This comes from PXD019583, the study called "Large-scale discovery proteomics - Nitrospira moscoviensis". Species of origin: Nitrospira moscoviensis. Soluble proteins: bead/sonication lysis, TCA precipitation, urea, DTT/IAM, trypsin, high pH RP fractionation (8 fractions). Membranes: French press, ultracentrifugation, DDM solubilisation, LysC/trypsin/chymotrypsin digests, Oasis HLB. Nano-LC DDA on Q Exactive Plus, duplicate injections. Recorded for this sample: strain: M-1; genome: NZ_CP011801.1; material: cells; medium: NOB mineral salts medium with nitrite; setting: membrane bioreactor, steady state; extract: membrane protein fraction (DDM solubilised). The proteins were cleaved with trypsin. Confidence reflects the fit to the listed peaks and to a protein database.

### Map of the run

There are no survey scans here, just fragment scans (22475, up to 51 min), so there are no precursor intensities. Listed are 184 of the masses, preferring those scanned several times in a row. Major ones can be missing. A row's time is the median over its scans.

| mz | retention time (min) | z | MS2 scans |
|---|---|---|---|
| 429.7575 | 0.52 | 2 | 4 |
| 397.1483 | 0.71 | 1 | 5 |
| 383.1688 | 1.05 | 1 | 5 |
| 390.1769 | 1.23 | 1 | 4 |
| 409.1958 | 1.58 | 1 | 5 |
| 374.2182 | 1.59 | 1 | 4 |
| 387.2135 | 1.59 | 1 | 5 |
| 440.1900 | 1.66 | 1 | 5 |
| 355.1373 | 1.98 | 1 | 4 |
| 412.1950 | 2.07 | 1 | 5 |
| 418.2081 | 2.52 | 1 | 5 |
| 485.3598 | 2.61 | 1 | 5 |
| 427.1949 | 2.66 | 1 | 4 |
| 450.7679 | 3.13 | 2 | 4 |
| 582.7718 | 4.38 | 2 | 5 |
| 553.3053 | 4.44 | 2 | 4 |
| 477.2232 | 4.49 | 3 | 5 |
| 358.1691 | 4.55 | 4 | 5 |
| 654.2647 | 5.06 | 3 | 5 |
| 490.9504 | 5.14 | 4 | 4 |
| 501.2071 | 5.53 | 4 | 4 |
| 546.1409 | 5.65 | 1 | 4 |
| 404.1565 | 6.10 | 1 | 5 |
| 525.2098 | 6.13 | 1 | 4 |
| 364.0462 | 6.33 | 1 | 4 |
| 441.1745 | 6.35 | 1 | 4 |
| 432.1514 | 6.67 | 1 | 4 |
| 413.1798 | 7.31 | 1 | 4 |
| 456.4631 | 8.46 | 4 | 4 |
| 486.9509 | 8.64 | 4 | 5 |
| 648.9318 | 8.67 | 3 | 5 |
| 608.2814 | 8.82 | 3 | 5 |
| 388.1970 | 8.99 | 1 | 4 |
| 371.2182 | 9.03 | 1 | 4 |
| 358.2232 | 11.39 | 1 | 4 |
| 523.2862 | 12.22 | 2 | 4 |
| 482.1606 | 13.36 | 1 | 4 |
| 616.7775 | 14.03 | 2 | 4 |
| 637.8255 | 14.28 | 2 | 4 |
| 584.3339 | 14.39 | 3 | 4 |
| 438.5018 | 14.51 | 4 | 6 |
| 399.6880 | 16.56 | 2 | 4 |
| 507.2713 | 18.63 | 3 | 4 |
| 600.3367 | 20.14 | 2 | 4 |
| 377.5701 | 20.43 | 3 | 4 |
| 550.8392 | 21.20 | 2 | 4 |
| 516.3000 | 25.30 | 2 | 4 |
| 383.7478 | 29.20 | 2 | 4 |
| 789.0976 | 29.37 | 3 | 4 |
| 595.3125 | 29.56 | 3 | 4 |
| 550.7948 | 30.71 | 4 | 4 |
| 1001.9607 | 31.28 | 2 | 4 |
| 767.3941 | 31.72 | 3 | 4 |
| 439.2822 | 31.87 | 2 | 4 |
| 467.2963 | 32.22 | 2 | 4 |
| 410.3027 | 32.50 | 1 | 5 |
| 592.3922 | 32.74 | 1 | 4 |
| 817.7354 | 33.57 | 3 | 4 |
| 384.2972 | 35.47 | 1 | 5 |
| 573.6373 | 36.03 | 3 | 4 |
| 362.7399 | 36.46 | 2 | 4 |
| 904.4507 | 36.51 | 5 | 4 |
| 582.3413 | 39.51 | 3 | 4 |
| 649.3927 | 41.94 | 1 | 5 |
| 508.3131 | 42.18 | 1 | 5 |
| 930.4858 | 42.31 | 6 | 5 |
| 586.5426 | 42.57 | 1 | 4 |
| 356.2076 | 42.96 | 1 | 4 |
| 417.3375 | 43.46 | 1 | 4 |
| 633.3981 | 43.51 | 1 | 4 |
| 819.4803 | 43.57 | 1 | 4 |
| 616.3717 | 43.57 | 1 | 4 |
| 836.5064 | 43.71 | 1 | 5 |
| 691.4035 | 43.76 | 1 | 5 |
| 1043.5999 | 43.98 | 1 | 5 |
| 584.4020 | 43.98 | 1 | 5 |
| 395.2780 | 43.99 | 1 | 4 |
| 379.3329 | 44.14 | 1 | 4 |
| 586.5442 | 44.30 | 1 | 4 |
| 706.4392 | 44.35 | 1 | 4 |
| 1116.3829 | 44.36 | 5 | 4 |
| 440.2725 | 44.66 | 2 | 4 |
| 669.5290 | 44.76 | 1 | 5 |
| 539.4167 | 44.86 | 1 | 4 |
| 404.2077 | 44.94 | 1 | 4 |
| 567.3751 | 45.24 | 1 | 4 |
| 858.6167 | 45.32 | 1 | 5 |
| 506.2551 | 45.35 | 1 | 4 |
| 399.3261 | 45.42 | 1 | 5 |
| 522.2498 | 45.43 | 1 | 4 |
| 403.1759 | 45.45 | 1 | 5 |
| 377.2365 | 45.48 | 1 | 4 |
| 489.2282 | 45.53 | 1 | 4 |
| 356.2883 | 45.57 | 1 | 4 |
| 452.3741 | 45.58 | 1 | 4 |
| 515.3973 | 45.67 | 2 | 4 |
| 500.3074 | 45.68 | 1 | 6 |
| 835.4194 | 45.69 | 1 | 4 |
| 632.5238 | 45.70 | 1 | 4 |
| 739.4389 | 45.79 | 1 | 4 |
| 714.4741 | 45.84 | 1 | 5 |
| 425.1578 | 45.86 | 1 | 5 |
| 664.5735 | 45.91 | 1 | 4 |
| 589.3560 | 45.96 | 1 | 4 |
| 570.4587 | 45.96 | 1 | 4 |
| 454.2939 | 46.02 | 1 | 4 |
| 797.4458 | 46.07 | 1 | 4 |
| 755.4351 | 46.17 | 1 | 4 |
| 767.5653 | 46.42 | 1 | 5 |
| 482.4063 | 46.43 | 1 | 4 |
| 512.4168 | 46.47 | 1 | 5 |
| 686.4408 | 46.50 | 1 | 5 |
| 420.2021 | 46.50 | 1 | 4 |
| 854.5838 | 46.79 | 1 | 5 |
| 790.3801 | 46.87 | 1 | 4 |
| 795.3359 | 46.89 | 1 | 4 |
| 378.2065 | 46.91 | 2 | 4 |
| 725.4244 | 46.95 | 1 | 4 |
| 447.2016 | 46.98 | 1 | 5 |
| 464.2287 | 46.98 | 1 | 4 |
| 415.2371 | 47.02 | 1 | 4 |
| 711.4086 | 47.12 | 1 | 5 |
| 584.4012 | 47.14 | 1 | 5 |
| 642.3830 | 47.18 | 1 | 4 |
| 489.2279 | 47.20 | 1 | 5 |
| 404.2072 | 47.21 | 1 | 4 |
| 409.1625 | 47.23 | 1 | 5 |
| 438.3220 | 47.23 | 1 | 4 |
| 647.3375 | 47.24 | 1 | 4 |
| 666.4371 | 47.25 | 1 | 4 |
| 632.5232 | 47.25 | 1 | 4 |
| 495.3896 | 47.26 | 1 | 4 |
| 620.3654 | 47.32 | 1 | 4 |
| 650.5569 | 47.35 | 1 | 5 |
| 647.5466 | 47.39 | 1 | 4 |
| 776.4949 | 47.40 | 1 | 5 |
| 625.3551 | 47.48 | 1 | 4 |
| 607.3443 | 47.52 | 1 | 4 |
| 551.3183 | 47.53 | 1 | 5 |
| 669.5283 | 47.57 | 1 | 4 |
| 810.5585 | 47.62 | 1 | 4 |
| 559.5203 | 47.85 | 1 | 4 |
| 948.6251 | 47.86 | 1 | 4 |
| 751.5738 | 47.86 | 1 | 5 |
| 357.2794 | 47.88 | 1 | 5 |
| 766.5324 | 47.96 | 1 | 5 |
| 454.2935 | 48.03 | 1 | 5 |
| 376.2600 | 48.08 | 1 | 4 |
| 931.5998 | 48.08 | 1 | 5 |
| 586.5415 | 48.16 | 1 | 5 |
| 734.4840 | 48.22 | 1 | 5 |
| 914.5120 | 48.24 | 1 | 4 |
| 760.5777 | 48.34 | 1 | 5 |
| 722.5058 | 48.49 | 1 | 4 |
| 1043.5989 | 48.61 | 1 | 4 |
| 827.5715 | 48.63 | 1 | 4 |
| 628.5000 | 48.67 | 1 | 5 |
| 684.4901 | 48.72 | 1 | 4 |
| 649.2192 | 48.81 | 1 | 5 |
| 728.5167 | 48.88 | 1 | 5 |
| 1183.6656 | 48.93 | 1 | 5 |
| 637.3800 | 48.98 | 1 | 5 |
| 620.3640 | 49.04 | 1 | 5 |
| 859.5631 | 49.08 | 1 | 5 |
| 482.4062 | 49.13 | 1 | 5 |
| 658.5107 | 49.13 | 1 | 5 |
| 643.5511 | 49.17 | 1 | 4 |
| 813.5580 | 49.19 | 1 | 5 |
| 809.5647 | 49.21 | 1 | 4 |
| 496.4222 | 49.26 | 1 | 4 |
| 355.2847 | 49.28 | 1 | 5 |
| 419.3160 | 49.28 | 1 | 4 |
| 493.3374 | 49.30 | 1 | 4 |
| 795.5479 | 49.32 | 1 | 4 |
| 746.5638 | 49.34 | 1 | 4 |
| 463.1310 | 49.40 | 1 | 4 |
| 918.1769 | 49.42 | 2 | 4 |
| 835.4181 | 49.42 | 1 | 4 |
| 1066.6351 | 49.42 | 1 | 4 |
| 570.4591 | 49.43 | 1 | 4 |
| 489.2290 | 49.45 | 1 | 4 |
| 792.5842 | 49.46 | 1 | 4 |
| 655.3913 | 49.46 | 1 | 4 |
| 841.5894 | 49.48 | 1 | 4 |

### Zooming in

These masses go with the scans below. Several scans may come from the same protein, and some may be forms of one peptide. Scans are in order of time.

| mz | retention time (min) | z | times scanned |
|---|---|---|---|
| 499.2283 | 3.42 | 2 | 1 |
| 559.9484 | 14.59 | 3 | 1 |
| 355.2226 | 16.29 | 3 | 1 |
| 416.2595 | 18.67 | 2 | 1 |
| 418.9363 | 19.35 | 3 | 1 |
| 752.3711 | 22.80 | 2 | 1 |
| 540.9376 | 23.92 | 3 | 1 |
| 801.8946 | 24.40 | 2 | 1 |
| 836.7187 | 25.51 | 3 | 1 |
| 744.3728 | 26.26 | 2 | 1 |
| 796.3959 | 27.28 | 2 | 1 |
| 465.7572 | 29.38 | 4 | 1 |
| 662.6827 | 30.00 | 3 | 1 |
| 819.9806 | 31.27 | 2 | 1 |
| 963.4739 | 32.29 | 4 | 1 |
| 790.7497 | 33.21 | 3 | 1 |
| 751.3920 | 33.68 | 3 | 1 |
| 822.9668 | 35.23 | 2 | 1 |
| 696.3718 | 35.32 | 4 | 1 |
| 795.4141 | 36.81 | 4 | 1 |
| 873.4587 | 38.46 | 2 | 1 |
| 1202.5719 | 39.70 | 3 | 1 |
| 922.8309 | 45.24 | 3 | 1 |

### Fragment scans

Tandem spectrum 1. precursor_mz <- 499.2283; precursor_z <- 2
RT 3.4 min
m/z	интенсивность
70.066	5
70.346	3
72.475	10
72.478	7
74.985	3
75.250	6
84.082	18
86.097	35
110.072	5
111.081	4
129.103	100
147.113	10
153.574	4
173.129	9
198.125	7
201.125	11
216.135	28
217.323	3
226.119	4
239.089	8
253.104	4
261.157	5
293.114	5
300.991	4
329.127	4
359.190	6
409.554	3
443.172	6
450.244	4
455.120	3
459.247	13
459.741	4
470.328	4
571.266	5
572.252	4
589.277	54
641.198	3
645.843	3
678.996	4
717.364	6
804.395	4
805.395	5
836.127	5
Fragment ions: 147.11 -> y1 +K, 261.16 -> y2 +N, 293.11 -> b2 +EY, 129.10 -> y1-H2O, 84.08 -> immonium K-NH3
What it could be:
1. EYEEVSNK - highly likely
Source protein: Energy-dependent translational throttle protein EttA (yjjK, A0A0K2GK24)

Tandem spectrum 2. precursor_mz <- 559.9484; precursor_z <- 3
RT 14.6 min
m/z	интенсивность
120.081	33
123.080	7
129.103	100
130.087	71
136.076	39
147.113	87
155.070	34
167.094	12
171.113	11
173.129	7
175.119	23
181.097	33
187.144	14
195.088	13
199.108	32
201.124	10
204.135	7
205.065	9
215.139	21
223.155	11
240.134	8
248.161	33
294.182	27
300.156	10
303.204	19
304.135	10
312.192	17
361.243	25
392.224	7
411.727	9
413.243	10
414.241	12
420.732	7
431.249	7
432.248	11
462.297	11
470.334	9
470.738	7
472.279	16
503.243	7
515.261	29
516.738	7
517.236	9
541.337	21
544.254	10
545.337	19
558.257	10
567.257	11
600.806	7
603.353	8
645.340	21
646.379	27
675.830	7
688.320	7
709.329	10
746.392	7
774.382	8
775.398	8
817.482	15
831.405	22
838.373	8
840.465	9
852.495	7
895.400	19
Fragment ions: 147.11 -> y1 +K, 303.20 -> y3 +GV, 432.25 -> y4 +E, 545.34 -> y5 +L, 646.38 -> y6 +T, 392.22 -> y7^2 +H, 840.47 -> y8 +G, 420.73 -> y8^2, 709.33 -> b5, 838.37 -> b6 +E, 895.40 -> b7 +G, 516.74 -> b8^2 +H, 567.26 -> b9^2 +T, 688.32 -> b11^2 +LE, 129.10 -> y1-H2O, 130.09 -> y1-NH3, 414.24 -> y4-H2O, 411.73 -> y8-H2O^2, 645.34 -> b5-CH4SO, 774.38 -> b6-CH4SO, 831.41 -> b7-CH4SO, 558.26 -> b9-H2O^2, 300.16 -> LEG internal, 136.08 -> immonium Y, 517.24 -> b8^2+i
What it could be:
1. RM[Oxidation]LYEEGHTLEGVK - almost certain
Source protein: Transcriptional regulator, MerR family (NITMOv2_4462, A0A0K2GIS1)

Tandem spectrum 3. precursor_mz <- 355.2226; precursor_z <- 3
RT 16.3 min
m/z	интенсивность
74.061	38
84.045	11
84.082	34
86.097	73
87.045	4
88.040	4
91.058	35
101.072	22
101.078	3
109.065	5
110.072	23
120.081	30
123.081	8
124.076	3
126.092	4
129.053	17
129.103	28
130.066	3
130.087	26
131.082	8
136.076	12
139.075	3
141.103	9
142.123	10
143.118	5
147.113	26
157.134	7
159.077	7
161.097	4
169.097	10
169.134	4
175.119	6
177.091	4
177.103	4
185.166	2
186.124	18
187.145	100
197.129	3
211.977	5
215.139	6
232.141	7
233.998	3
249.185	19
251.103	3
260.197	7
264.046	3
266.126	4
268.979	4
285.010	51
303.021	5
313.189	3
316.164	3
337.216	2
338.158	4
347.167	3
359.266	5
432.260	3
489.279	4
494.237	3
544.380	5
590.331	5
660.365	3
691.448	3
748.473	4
Fragment ions: 147.11 -> y1 +K, 74.06 -> y1^2, 260.20 -> y2 +L, 359.27 -> y3 +V, 544.38 -> y4 +K[Carbamidomethyl], 691.45 -> y5 +F, 748.47 -> y6 +G, 215.14 -> b2 +TI, 129.10 -> y1-H2O, 130.09 -> y1-NH3, 197.13 -> b2-H2O, 187.15 -> a2, 131.08 -> TG-CO internal, 159.08 -> TG internal, 432.26 -> FK[Carbamidomethyl]V internal, 489.28 -> GFK[Carbamidomethyl]V internal, 84.08 -> immonium K-NH3, 86.10 -> immonium L/I, 120.08 -> immonium F
What it could be:
1. TITGFK[Carbamidomethyl]VLK - highly likely
Source protein: Uncharacterized protein (NITMOv2_4476, A0A0K2GIT2)

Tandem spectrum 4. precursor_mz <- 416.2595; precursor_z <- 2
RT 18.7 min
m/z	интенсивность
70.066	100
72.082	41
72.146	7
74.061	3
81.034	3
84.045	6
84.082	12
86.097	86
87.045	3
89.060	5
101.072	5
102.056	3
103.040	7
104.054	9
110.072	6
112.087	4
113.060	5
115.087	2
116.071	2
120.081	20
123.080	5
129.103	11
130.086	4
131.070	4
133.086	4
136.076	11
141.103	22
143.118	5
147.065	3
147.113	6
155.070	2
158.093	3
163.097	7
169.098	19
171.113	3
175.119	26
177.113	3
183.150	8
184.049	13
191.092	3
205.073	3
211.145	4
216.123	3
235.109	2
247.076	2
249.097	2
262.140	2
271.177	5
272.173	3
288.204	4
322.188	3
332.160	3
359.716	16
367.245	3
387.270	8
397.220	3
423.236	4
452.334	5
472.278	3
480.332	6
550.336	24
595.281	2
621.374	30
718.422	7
Fragment ions: 175.12 -> y1 +R, 288.20 -> y2 +L, 387.27 -> y3 +V, 550.34 -> y4 +Y, 621.37 -> y5 +A, 718.42 -> y6 +P, 359.72 -> y6^2, 211.15 -> b2 +LP, 158.09 -> y1-NH3, 271.18 -> y2-NH3, 183.15 -> a2, 141.10 -> PA-CO internal, 169.10 -> PA internal, 235.11 -> AY internal, 332.16 -> PAY internal, 70.07 -> immonium P, 72.08 -> immonium V, 86.10 -> immonium L/I, 112.09 -> immonium R-NH3, 136.08 -> immonium Y
What it could be:
1. LPAYVLR - almost certain
Source protein: Transcriptional regulator, MerR family (NITMOv2_4462, A0A0K2GIS1)

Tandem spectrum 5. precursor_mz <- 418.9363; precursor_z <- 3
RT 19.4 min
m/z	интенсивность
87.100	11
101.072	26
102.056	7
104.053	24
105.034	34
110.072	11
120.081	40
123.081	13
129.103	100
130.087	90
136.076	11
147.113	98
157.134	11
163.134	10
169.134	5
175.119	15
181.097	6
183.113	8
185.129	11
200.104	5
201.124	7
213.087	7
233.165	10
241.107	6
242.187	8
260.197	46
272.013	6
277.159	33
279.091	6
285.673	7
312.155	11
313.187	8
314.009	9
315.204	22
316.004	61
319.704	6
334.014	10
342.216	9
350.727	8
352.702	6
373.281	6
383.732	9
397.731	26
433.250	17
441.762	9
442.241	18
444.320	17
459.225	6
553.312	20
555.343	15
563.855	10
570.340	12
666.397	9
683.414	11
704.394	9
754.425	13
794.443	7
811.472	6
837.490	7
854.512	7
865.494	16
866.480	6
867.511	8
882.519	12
Fragment ions: 147.11 -> y1 +K, 260.20 -> y2 +L, 373.28 -> y3 +I, 444.32 -> y4 +A, 563.86 -> y10^2, 242.19 -> b2 +KL, 570.34 -> b5 +RGD, 285.67 -> b5^2, 683.41 -> b6 +L, 342.22 -> b6^2, 811.47 -> b7 +Q, 882.52 -> b8 +A, 441.76 -> b8^2, 129.10 -> y1-H2O, 130.09 -> y1-NH3, 553.31 -> b5-NH3, 277.16 -> b5-NH3^2, 666.40 -> b6-NH3, 794.44 -> b7-NH3, 397.73 -> b7-NH3^2, 865.49 -> b8-NH3, 433.25 -> b8-NH3^2, 157.13 -> AI-CO internal, 185.13 -> AI internal, 200.10 -> QA internal, 313.19 -> LQA internal, 442.24 -> LRGD internal, 101.07 -> immonium Q
What it could be:
1. KLRGDLQAILK - almost certain
Source protein: Transcriptional regulator, MerR family (NITMOv2_4462, A0A0K2GIS1)

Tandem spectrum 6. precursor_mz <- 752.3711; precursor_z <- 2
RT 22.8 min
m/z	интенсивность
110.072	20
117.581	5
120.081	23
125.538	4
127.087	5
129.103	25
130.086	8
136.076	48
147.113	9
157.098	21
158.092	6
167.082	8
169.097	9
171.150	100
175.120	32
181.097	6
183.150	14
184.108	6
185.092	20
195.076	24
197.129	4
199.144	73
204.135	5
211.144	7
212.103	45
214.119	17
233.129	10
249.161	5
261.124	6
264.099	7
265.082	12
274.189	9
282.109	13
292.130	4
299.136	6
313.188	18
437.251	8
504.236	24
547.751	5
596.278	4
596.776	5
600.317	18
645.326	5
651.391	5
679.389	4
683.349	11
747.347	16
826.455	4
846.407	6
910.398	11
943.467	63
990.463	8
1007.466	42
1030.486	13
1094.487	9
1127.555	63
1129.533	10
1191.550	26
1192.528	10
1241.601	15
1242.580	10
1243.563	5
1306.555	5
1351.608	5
Fragment ions: 175.12 -> y1 +R, 274.19 -> y2 +V, 437.25 -> y3 +Y, 600.32 -> y4 +Y, 747.35 -> y5 +M[Oxidation], 910.40 -> y6 +Y, 1007.47 -> y7 +P, 504.24 -> y7^2, 1094.49 -> y8 +S, 547.75 -> y8^2, 1191.55 -> y9 +P, 596.28 -> y9^2, 199.14 -> b2 +VV, 313.19 -> b3 +N, 158.09 -> y1-NH3, 683.35 -> y5-CH4SO, 943.47 -> y7-CH4SO, 1127.56 -> y9-CH4SO, 1241.60 -> y10-CH4SO, 171.15 -> a2, 157.10 -> PS-CO internal, 167.08 -> PS-H2O internal, 184.11 -> NP-CO internal, 185.09 -> PS internal, 212.10 -> NP internal, 214.12 -> VN internal, 233.13 -> PY-CO internal, 261.12 -> PY internal, 299.14 -> NPS internal, 136.08 -> immonium Y, 596.78 -> y9^2+i
What it could be:
1. VVNPSPYM[Oxidation]YYVR - almost certain
Source protein: Anthranilate synthase component 1 (trpE, A0A0K2GCN8)

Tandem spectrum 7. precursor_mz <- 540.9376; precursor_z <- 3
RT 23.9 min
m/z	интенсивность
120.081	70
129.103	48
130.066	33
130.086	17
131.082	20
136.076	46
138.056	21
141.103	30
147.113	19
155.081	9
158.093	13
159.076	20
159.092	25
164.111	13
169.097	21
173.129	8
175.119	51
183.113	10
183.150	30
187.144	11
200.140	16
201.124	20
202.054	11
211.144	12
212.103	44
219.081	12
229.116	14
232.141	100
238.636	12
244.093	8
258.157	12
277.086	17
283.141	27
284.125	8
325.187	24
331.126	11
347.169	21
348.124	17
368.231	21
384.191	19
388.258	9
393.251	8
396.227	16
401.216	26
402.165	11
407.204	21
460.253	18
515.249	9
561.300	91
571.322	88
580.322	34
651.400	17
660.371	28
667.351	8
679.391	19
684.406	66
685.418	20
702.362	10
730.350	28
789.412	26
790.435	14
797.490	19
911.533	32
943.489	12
Fragment ions: 175.12 -> y1 +R, 232.14 -> y2 +G, 347.17 -> y3 +D, 460.25 -> y4 +L, 561.30 -> y5 +T, 660.37 -> y6 +V, 789.41 -> y7 +E, 159.08 -> b2 +AS, 402.17 -> b4 +QD, 515.25 -> b5 +L, 158.09 -> y1-NH3, 943.49 -> y9-CH4SO, 131.08 -> a2, 331.13 -> SQD internal, 348.12 -> AM[Oxidation]E internal
What it could be:
1. ASQDLVAM[Oxidation]EVTLDGR - almost certain
Source protein: Uncharacterized protein (NITMOv2_4476, A0A0K2GIT2)
Another precursor seems to contribute: APNLLGLPER, 2+, precursor 540.31. Ions: 169.10 -> b2, 283.14 -> b3, 396.23 -> b4, 401.22 -> y3, 571.32 -> y5, 684.41 -> y6, 797.49 -> y7, 911.53 -> y8

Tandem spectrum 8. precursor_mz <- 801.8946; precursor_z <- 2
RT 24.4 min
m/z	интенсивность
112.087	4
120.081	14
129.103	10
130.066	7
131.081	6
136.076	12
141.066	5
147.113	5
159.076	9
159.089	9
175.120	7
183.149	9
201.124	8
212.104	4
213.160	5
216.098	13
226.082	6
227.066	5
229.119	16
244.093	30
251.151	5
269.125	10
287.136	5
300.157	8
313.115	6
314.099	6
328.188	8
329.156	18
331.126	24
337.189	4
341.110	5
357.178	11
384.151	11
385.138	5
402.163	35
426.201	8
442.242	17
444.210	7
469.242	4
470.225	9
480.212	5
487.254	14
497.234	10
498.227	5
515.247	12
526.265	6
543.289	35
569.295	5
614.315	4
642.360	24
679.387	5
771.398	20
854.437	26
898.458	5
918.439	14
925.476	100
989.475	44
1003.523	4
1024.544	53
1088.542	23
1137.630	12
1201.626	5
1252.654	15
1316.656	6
Compared with scan 7, this peptide measures about 18.02 Da lighter. Recurring here: scan 7's b2, b4, b5 and y1. Moved by the same mass: scan 7's y3 to 329.16, y4 to 442.24, y5 to 543.29, y6 to 642.36, y7 to 771.40.
Fragment ions: 175.12 -> y1 +R, 329.16 -> y3 +D[Dehydrated]G, 442.24 -> y4 +L, 543.29 -> y5 +T, 642.36 -> y6 +V, 771.40 -> y7 +E, 918.44 -> y8 +M[Oxidation], 989.48 -> y9 +A, 1088.54 -> y10 +V, 1201.63 -> y11 +L, 1316.66 -> y12 +D, 159.08 -> b2 +AS, 287.14 -> b3 +Q, 402.16 -> b4 +D, 515.25 -> b5 +L, 614.32 -> b6 +V, 526.27 -> y5-NH3, 854.44 -> y8-CH4SO, 925.48 -> y9-CH4SO, 1024.54 -> y10-CH4SO, 1137.63 -> y11-CH4SO, 1252.65 -> y12-CH4SO, 141.07 -> b2-H2O, 269.13 -> b3-H2O, 384.15 -> b4-H2O, 385.14 -> b4-NH3, 497.23 -> b5-H2O, 131.08 -> a2, 487.25 -> a5, 201.12 -> VT internal, 213.16 -> LV internal, 216.10 -> SQ internal, 229.12 -> DL internal, 244.09 -> QD internal, 313.12 -> SQD-H2O internal, 328.19 -> DLV internal, 331.13 -> SQD internal, 357.18 -> QDL internal, 444.21 -> SQDL internal, 112.09 -> immonium R-NH3
What it could be:
1. ASQDLVAM[Oxidation]EVTLD[Dehydrated]GR - highly likely
Source protein: Uncharacterized protein (NITMOv2_4476, A0A0K2GIT2)

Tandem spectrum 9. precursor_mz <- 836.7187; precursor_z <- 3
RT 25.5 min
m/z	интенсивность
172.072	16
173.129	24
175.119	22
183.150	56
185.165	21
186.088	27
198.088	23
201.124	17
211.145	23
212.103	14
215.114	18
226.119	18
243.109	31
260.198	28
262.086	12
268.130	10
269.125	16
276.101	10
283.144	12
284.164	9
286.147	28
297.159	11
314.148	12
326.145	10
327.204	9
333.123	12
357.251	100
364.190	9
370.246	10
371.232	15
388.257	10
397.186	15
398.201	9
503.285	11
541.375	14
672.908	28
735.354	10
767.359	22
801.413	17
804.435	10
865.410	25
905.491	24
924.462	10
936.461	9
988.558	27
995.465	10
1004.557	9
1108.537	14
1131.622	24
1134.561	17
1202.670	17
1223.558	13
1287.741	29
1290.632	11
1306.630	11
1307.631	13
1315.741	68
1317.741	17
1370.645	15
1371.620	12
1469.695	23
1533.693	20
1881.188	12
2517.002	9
Fragment ions: 260.20 -> y2 +LK, 388.26 -> y3 +Q, 503.29 -> y4 +D, 865.41 -> y7 +TNM[Oxidation], 1108.54 -> y9 +DK, 1223.56 -> y10 +D, 1370.65 -> y11 +F, 1533.69 -> y12 +Y, 767.36 -> y12^2, 186.09 -> b3 +AGG, 243.11 -> b4 +G, 314.15 -> b5 +A, 370.25 -> y3-H2O, 371.23 -> y3-NH3, 801.41 -> y7-CH4SO, 1306.63 -> y11-CH4SO, 1469.70 -> y12-CH4SO, 735.35 -> y12-CH4SO^2, 397.19 -> b6-CH4SO, 215.11 -> a4, 172.07 -> GGG internal, 276.10 -> GAM[Oxidation] internal, 333.12 -> AM[Oxidation]N internal, 364.19 -> TVY internal, 1307.63 -> y11-CH4SO+i
What it could be:
1. AGGGAM[Oxidation]NSLTVYFDDKTNM[Oxidation]DQLK - almost certain
Source protein: Uncharacterized protein (NITMOv2_1768, A0A0K2GB67)
Another precursor seems to contribute: VLDGPAPRPLDALPIK, 2+, precursor 836.49. Ions: 357.25 -> y3, 541.38 -> y5, 1131.62 -> b11, 1315.74 -> b13

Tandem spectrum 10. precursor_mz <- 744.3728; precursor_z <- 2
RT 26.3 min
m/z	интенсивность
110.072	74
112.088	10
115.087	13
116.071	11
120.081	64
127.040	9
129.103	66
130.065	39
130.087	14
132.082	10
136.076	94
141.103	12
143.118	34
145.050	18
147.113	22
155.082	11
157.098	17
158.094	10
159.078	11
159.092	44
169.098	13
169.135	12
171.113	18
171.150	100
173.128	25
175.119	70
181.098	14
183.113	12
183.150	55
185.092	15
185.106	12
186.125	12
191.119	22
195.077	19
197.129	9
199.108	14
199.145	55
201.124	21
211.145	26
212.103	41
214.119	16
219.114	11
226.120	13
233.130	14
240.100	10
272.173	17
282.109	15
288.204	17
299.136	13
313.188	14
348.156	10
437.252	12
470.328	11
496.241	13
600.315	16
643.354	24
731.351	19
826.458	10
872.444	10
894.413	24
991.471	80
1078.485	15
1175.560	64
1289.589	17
Against scan 6, the neutral mass is about 16.00 Da lighter. Recurring here: that scan's b2, b3, y1, y3 and y4. Shifted by that mass, divided by the ion's charge: that scan's y5 to 731.35, y6 to 894.41, y7 to 991.47, y7^2 to 496.24, y9 to 1175.56.
Fragment ions: 175.12 -> y1 +R, 437.25 -> y3 +YV, 600.32 -> y4 +Y, 731.35 -> y5 +M, 894.41 -> y6 +Y, 991.47 -> y7 +P, 496.24 -> y7^2, 1175.56 -> y9 +PS, 1289.59 -> y10 +N, 199.15 -> b2 +VV, 313.19 -> b3 +N, 158.09 -> y1-NH3, 171.15 -> a2, 299.14 -> NPS internal, 348.16 -> SPY internal, 112.09 -> immonium R-NH3, 136.08 -> immonium Y
What it could be:
1. VVNPSPYMYYVR - almost certain
Source protein: Anthranilate synthase component 1 (trpE, A0A0K2GCN8)

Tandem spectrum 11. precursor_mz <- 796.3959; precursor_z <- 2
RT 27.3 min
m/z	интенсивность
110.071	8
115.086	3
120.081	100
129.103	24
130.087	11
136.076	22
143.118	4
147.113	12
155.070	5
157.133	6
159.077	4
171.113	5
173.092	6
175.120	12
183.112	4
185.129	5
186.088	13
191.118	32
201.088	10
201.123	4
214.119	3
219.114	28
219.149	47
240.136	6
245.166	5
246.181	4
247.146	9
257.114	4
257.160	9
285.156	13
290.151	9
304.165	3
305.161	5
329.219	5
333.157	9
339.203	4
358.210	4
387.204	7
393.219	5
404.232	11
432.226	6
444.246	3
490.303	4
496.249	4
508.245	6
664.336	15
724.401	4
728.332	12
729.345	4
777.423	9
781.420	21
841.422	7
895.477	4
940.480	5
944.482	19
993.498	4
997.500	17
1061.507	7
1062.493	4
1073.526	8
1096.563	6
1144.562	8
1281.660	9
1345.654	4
Fragment ions: 147.11 -> y1 +K, 246.18 -> y2 +V, 393.22 -> y3 +M[Oxidation], 508.25 -> y4 +D, 728.33 -> y6 +GY, 841.42 -> y7 +L, 1061.51 -> y9 +GY, 1345.65 -> y13, 247.15 -> b2 +FV, 304.17 -> b3 +G, 432.23 -> b5 +GA, 129.10 -> y1-H2O, 130.09 -> y1-NH3, 329.22 -> y3-CH4SO, 444.25 -> y4-CH4SO, 664.34 -> y6-CH4SO, 777.42 -> y7-CH4SO, 940.48 -> y8-CH4SO, 997.50 -> y9-CH4SO, 1281.66 -> y13-CH4SO, 219.15 -> a2, 404.23 -> a5, 186.09 -> GGA internal, 214.12 -> VGG internal, 285.16 -> VGGA internal, 120.08 -> immonium F, 136.08 -> immonium Y
What it could be:
1. FVGGAVGYLGYDM[Oxidation]VK - almost certain
Source protein: Anthranilate synthase component 1 (trpE, A0A0K2GCN8)

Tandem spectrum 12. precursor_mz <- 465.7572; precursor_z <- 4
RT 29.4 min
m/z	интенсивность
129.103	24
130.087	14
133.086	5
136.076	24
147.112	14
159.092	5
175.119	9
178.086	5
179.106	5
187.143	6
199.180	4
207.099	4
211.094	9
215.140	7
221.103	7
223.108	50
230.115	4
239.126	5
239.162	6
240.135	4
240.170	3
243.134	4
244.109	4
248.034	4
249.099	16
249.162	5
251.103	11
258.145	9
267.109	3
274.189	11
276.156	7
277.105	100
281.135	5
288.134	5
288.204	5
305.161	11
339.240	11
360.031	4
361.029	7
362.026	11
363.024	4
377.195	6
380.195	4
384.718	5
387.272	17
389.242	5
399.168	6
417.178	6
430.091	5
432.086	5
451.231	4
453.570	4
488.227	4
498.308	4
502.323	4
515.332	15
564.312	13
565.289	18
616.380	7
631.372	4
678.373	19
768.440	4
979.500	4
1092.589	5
Fragment ions: 147.11 -> y1 +K, 276.16 -> y2 +E, 389.24 -> y3 +L, 502.32 -> y4 +L, 631.37 -> y5 +E, 768.44 -> y6 +H, 384.72 -> y6^2, 249.10 -> b2 +[Gln->pyro-Glu]-QH, 377.20 -> b3 +K, 979.50 -> b8, 1092.59 -> b9 +I, 453.57 -> b11^3 +HE, 129.10 -> y1-H2O, 130.09 -> y1-NH3, 258.15 -> y2-H2O, 221.10 -> a2, 380.20 -> IHE internal, 136.08 -> immonium Y
What it could be:
1. [Gln->pyro-Glu]-QHKPYQTLIHELLEK - almost certain
Source protein: Uncharacterized protein (NITMOv2_0933, A0A0K2G9U7)

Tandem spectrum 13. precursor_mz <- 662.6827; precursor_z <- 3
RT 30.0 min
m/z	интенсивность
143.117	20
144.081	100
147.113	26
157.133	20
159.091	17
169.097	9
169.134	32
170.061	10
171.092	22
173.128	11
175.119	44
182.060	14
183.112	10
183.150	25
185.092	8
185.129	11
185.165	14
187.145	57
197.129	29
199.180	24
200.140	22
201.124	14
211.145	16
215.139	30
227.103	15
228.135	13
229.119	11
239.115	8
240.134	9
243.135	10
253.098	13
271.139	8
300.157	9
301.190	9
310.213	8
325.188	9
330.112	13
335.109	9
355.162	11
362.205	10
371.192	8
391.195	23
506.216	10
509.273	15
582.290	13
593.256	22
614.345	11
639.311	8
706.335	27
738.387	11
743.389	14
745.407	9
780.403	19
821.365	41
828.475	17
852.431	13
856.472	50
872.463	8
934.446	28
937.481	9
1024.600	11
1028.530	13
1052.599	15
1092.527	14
Fragment ions: 175.12 -> y1 +R, 391.20 -> y3 +SE, 506.22 -> y4 +D, 593.26 -> y5 +S, 706.34 -> y6 +L, 821.37 -> y7 +D, 934.45 -> y8 +I, 639.31 -> y11^2 +FPV, 872.46 -> y16^2, 243.14 -> b2 +LE, 300.16 -> b3 +G, 856.47 -> b8, 1052.60 -> b10 +PV, 215.14 -> a2, 828.48 -> a8, 1024.60 -> a10, 310.21 -> PVI internal
What it could be:
1. LEGVRGPFPVIDLSDSER - almost certain
Source protein: Trypsin-like serine protease (NITMOv2_3766, A0A0K2GHP7)

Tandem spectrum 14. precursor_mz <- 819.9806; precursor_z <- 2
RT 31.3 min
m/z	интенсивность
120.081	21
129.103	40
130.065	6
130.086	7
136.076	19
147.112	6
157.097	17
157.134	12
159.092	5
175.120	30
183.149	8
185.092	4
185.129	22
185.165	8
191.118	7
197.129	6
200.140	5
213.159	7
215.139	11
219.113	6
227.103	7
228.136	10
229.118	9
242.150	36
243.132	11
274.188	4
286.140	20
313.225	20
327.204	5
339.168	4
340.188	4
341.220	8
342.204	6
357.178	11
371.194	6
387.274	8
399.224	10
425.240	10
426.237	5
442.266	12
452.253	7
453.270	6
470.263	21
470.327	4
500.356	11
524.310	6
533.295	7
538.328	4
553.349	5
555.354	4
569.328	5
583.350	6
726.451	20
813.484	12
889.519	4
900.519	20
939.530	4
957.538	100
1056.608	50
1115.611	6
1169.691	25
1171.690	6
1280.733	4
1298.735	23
Fragment ions: 175.12 -> y1 +R, 274.19 -> y2 +V, 387.27 -> y3 +L, 500.36 -> y4 +I, 726.45 -> y6 +PE, 813.48 -> y7 +S, 900.52 -> y8 +S, 957.54 -> y9 +G, 1056.61 -> y10 +V, 1169.69 -> y11 +L, 1298.74 -> y12 +E, 185.13 -> b2 +LA, 242.15 -> b3 +G, 341.22 -> b4 +V, 470.26 -> b5 +E, 583.35 -> b6 +L, 939.53 -> y9-H2O, 1280.73 -> y12-H2O, 452.25 -> b5-H2O, 157.13 -> a2, 313.23 -> a4, 442.27 -> a5, 555.35 -> a6, 129.10 -> GV-CO internal, 157.10 -> GV internal, 185.09 -> SP internal, 185.17 -> LV-CO internal, 213.16 -> LV internal, 215.14 -> EL-CO internal, 227.10 -> PE internal, 228.14 -> AGV internal, 229.12 -> VE internal, 243.13 -> EL internal, 286.14 -> GVE internal, 340.19 -> PEI internal, 342.20 -> VEL internal, 357.18 -> AGVE internal, 399.22 -> GVEL internal, 453.27 -> PEIL internal
What it could be:
1. LAGVELVGSSPEILVR - almost certain
Source protein: Anthranilate synthase component 1 (trpE, A0A0K2GCN8)

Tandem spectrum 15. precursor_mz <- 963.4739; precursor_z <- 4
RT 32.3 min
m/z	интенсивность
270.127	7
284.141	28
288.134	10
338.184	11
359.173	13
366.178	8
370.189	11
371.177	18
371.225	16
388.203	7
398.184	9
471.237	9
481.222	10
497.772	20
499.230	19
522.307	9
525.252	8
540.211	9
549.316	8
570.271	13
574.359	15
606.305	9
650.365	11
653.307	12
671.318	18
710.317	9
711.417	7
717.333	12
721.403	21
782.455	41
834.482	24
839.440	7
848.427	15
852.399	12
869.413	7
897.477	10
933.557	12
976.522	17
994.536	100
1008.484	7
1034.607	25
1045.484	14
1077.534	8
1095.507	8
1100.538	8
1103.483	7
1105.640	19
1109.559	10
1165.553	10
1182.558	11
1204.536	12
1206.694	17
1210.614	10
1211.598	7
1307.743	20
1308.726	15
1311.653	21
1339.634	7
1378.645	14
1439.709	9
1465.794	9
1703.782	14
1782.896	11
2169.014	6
Fragment ions: nothing assigned
What it could be: unassigned

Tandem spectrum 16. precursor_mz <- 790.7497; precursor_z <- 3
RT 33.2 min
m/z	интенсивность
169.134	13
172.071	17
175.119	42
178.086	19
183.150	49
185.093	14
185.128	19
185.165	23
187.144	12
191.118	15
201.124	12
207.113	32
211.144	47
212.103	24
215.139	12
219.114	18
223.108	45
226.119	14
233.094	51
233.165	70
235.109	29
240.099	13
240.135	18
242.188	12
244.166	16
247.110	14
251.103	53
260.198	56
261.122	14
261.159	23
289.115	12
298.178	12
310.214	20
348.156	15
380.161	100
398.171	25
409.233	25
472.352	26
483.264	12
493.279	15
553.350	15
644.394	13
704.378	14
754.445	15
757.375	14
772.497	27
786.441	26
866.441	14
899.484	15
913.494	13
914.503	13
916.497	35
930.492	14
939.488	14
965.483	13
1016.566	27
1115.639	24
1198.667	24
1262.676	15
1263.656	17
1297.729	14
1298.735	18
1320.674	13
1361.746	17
Fragment ions: 260.20 -> y2 +IK, 472.35 -> y4 +LV, 644.39 -> y6 +GD, 772.50 -> y7 +K, 1016.57 -> y9 +ED, 1115.64 -> y10 +V, 1262.68 -> y11 +M[Oxidation], 1361.75 -> y12 +V, 786.44 -> y14^2 +PI, 930.49 -> y18^2, 251.10 -> b2 +YS, 398.17 -> b3 +F, 242.19 -> y2-H2O, 1198.67 -> y11-CH4SO, 754.45 -> y14-CH4SO^2, 233.09 -> b2-H2O, 380.16 -> b3-H2O, 223.11 -> a2, 289.12 -> GSGS internal, 298.18 -> SPI internal, 310.21 -> PIV internal
What it could be:
1. YSFLGSGSPIVM[Oxidation]VEDKGDLVIK - almost certain
Source protein: Anthranilate synthase component 1 (trpE, A0A0K2GCN8)

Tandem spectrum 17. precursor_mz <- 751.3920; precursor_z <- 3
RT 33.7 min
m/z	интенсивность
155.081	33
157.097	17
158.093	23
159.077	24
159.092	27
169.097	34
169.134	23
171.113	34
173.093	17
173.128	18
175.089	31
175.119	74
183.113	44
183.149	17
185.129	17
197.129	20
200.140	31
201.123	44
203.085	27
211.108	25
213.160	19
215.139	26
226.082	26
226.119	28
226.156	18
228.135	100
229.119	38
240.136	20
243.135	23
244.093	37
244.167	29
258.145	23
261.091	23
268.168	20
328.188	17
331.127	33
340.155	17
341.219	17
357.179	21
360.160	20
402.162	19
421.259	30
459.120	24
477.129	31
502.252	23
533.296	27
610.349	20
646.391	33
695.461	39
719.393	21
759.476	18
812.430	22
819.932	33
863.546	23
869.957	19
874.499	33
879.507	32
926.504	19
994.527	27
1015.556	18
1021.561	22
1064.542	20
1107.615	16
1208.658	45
Fragment ions: 879.51 -> y8, 994.53 -> y9 +D, 1107.62 -> y10 +L, 1208.66 -> y11 +T, 819.93 -> y15^2, 159.08 -> b2 +AS, 402.16 -> b4 +QD
What it could be:
1. ASQDLVAMEVTLDGRTITGFK - highly likely
Source protein: Uncharacterized protein (NITMOv2_4476, A0A0K2GIT2)

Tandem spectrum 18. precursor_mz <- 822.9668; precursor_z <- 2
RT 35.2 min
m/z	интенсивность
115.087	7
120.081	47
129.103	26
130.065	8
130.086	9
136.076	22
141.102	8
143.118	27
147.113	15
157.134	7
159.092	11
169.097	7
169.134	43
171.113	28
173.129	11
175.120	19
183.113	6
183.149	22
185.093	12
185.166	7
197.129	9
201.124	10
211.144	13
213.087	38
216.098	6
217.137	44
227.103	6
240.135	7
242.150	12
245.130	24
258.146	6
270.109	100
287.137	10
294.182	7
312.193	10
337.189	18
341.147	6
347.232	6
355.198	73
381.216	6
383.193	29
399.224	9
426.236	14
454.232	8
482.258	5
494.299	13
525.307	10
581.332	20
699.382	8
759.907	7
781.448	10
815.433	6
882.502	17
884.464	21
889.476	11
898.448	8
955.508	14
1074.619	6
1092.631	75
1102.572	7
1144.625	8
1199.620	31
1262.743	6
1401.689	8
Fragment ions: 147.11 -> y1 +K, 347.23 -> y3 +SL, 494.30 -> y4 +F, 581.33 -> y5 +S, 781.45 -> y7 +SI, 882.50 -> y8 +T, 1092.63 -> y10 +PI, 1262.74 -> y12 +GL, 171.11 -> b2 +VA, 383.19 -> b4 +PD, 129.10 -> y1-H2O, 130.09 -> y1-NH3, 1074.62 -> y10-H2O, 143.12 -> a2, 355.20 -> a4, 270.11 -> PDG internal, 294.18 -> PIT-H2O internal, 312.19 -> PIT internal, 341.15 -> APDG internal, 399.22 -> PITS internal, 120.08 -> immonium F
What it could be:
1. VAPDGLPITSISFSLK - almost certain
Source protein: Trypsin-like serine protease (NITMOv2_3766, A0A0K2GHP7)

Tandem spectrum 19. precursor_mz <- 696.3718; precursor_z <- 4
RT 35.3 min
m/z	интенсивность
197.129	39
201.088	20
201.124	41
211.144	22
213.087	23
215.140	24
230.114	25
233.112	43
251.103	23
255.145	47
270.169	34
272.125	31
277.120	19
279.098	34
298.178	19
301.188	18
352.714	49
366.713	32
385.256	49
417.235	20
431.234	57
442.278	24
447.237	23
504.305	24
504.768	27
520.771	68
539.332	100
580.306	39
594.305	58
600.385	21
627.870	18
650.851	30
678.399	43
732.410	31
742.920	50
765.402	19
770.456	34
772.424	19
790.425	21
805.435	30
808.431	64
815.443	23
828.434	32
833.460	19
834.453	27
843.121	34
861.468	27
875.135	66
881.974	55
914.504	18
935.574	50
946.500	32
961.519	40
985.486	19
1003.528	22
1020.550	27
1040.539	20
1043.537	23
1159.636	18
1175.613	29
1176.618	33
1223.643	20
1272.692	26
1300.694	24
Fragment ions: 385.26 -> y3 +LPR, 442.28 -> y4 +G, 539.33 -> y5 +P, 270.17 -> y5^2, 935.57 -> y9, 627.87 -> y11^2 +YR, 678.40 -> y12^2 +T, 742.92 -> y13^2 +E, 808.43 -> y14^2 +M, 881.97 -> y15^2 +F, 946.50 -> y16^2 +E, 875.14 -> y22^3, 255.15 -> y2-NH3, 298.18 -> PVT internal
What it could be:
1. SAPLDRLHEFMETYRPVTVPGLPR as its M+1 isotope - highly likely
Source protein: Anthranilate synthase component 1 (trpE, A0A0K2GCN8)

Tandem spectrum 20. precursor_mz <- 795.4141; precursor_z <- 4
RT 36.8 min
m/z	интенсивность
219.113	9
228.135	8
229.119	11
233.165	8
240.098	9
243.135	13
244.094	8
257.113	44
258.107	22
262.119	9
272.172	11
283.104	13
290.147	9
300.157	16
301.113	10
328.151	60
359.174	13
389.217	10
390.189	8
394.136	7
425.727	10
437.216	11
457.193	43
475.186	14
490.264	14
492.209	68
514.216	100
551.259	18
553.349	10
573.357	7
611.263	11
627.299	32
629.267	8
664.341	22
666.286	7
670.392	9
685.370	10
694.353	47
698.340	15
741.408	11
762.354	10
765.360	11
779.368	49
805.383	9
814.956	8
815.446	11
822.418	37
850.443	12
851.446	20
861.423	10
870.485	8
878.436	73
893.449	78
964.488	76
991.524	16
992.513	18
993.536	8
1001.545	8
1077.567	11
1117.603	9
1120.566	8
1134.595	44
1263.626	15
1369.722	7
Fragment ions: nothing assigned
What it could be: unidentified

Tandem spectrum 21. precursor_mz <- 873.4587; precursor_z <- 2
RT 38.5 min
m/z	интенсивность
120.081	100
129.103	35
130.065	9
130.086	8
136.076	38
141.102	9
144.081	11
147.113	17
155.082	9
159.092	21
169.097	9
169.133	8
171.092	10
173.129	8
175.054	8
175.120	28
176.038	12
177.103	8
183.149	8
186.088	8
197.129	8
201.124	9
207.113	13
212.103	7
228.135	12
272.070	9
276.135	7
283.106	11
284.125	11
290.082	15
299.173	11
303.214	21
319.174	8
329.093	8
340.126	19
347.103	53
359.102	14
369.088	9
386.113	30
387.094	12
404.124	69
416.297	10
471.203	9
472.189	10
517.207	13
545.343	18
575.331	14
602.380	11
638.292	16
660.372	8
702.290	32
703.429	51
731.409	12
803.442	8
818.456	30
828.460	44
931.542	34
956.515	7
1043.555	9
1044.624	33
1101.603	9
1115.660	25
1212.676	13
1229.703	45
Fragment ions: nothing assigned
What it could be: not identified

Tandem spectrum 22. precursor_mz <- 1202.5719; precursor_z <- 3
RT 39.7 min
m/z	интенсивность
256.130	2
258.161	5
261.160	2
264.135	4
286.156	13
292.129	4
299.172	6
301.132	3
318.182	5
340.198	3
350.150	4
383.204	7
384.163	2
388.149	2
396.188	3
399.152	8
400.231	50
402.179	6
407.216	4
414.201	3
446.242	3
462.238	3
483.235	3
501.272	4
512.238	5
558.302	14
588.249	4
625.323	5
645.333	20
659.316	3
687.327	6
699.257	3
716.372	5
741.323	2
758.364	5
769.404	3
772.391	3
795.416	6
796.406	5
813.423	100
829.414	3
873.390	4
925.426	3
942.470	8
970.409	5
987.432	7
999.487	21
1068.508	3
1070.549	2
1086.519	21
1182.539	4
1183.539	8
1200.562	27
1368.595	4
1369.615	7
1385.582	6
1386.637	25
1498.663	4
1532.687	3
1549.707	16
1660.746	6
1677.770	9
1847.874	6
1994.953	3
Fragment ions: 400.23 -> y4, 558.30 -> y6 +GT, 645.33 -> y7 +S, 716.37 -> y8 +A, 813.42 -> y9 +P, 407.22 -> y9^2, 942.47 -> y10 +E, 999.49 -> y11 +G, 1086.52 -> y12 +S, 1200.56 -> y13 +N, 1386.64 -> y14 +W, 1549.71 -> y15 +Y, 1677.77 -> y16 +Q, 1847.87 -> y18 +GI, 1994.95 -> y19 +F, 286.16 -> b2 +VW, 687.33 -> b5 +SQW, 758.36 -> b6 +A, 873.39 -> b7 +D, 987.43 -> b8 +N, 1385.58 -> b12, 1498.66 -> b13 +L, 383.20 -> y4-NH3, 795.42 -> y9-H2O, 1068.51 -> y12-H2O, 1183.54 -> y13-NH3, 1369.62 -> y14-NH3, 1532.69 -> y15-NH3, 483.24 -> b4-H2O, 970.41 -> b8-NH3, 258.16 -> a2, 256.13 -> PAS internal, 261.16 -> LF internal, 264.14 -> QY-CO internal, 292.13 -> QY internal, 299.17 -> GIQ internal, 301.13 -> WN internal, 318.18 -> LFG internal, 350.15 -> YW internal, 388.15 -> NSGE internal, 399.15 -> PDGE internal, 402.18 -> WSQ internal, 414.20 -> PASGT internal, 446.24 -> FGIQ internal, 462.24 -> GIQY internal, 512.24 -> PDGEL internal, 625.32 -> PDGELL internal
What it could be:
1. VWSQWADNPDGELLFGIQYWNSGEPASGTPAGR - almost certain
Source protein: Uncharacterized protein (NITMOv2_4476, A0A0K2GIT2)

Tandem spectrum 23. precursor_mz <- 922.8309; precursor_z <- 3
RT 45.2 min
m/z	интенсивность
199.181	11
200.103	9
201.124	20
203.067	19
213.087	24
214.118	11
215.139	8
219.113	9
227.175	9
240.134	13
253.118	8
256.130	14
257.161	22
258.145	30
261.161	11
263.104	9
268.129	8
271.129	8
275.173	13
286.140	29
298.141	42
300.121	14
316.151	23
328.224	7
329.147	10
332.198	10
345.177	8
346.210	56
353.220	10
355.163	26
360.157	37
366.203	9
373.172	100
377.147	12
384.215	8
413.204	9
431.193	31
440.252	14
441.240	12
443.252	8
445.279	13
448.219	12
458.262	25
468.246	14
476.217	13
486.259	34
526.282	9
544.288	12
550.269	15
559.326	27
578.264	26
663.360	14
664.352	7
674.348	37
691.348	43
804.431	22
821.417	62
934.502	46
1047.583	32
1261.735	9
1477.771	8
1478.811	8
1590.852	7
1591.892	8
Fragment ions: 275.17 -> y2 +QK, 346.21 -> y3 +A, 445.28 -> y4 +V, 559.33 -> y5 +N, 674.35 -> y6 +D, 821.42 -> y7 +F, 934.50 -> y8 +I, 1047.58 -> y9 +L, 203.07 -> b2 +DS, 316.15 -> b3 +L, 373.17 -> b4 +G, 486.26 -> b5 +L, 257.16 -> y2-H2O, 258.15 -> y2-NH3, 298.14 -> b3-H2O, 355.16 -> b4-H2O, 468.25 -> b5-H2O, 345.18 -> a4, 458.26 -> a5, 199.18 -> LL-CO internal, 200.10 -> AQ internal, 201.12 -> SL internal, 213.09 -> PD internal, 214.12 -> NV internal, 215.14 -> LT internal, 219.11 -> FA internal, 227.18 -> LL internal, 261.16 -> FL internal, 263.10 -> DF internal, 328.22 -> LLT internal, 329.15 -> DNV internal, 332.20 -> AFL internal, 360.16 -> PDF internal, 377.15 -> FDN internal, 431.19 -> PDFA internal, 443.25 -> LLTD internal, 476.22 -> FDNV internal, 578.26 -> PDFAF internal, 691.35 -> PDFAFL internal
What it could be:
1. DSLGLPDFAFLLTDTLLIFDNVAQK - almost certain
Source protein: Anthranilate synthase component 1 (trpE, A0A0K2GCN8)

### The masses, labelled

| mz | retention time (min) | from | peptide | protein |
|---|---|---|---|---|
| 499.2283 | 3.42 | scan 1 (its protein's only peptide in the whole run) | EYEEVSNK | yjjK (rests on one peptide) |
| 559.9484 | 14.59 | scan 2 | RM[Oxidation]LYEEGHTLEGVK | Transcriptional regulator, MerR family (A0A0K2GIS1) |
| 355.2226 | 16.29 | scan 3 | TITGFK[Carbamidomethyl]VLK | Uncharacterized protein (A0A0K2GIT2) |
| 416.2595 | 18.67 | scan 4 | LPAYVLR | Transcriptional regulator, MerR family (A0A0K2GIS1) |
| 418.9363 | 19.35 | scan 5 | KLRGDLQAILK | Transcriptional regulator, MerR family (A0A0K2GIS1) |
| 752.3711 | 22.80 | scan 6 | VVNPSPYM[Oxidation]YYVR | trpE |
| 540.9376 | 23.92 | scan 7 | ASQDLVAM[Oxidation]EVTLDGR | Uncharacterized protein (A0A0K2GIT2) |
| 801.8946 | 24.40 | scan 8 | ASQDLVAM[Oxidation]EVTLD[Dehydrated]GR | Uncharacterized protein (A0A0K2GIT2) |
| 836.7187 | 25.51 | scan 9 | AGGGAM[Oxidation]NSLTVYFDDKTNM[Oxidation]DQLK | Uncharacterized protein (A0A0K2GB67) |
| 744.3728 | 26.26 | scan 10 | VVNPSPYMYYVR | trpE |
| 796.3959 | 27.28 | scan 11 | FVGGAVGYLGYDM[Oxidation]VK | trpE |
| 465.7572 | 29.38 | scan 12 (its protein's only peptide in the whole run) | [Gln->pyro-Glu]-QHKPYQTLIHELLEK | Uncharacterized protein (A0A0K2G9U7) (rests on one peptide) |
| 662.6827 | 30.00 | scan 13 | LEGVRGPFPVIDLSDSER | Trypsin-like serine protease (A0A0K2GHP7) |
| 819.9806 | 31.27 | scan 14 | LAGVELVGSSPEILVR | trpE |
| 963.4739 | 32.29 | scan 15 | unassigned | - |
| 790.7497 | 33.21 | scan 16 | YSFLGSGSPIVM[Oxidation]VEDKGDLVIK | trpE |
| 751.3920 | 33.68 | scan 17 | ASQDLVAMEVTLDGRTITGFK | Uncharacterized protein (A0A0K2GIT2) |
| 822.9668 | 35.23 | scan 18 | VAPDGLPITSISFSLK | Trypsin-like serine protease (A0A0K2GHP7) |
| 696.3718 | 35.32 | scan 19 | SAPLDRLHEFMETYRPVTVPGLPR as its M+1 isotope | trpE |
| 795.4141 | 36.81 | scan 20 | unassigned | - |
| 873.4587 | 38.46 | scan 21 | unassigned | - |
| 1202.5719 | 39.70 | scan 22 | VWSQWADNPDGELLFGIQYWNSGEPASGTPAGR | Uncharacterized protein (A0A0K2GIT2) |
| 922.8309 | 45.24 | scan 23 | DSLGLPDFAFLLTDTLLIFDNVAQK | trpE |

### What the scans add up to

- Scans 2, 4 and 5: 3 peptides of Transcriptional regulator, MerR family (NITMOv2_4462, A0A0K2GIS1). These scans cover residues 24-30, 64-77 and 98-108 of its 115 residues.
- Scans 3, 7, 8, 17 and 22: 4 peptides of Uncharacterized protein (NITMOv2_4476, A0A0K2GIT2). These scans cover residues 57-89 and 146-169 of its 169 residues.
- Scans 6, 10, 11, 14, 16, 19 and 23: 6 peptides of Anthranilate synthase component 1 (trpE, A0A0K2GCN8). These scans cover residues 64-85, 97-135, 146-170 and 274-301 of its 498 residues.
- Scans 13 and 18: 2 peptides of Trypsin-like serine protease (NITMOv2_3766, A0A0K2GHP7). These scans cover residues 120-137 and 211-226 of its 332 residues.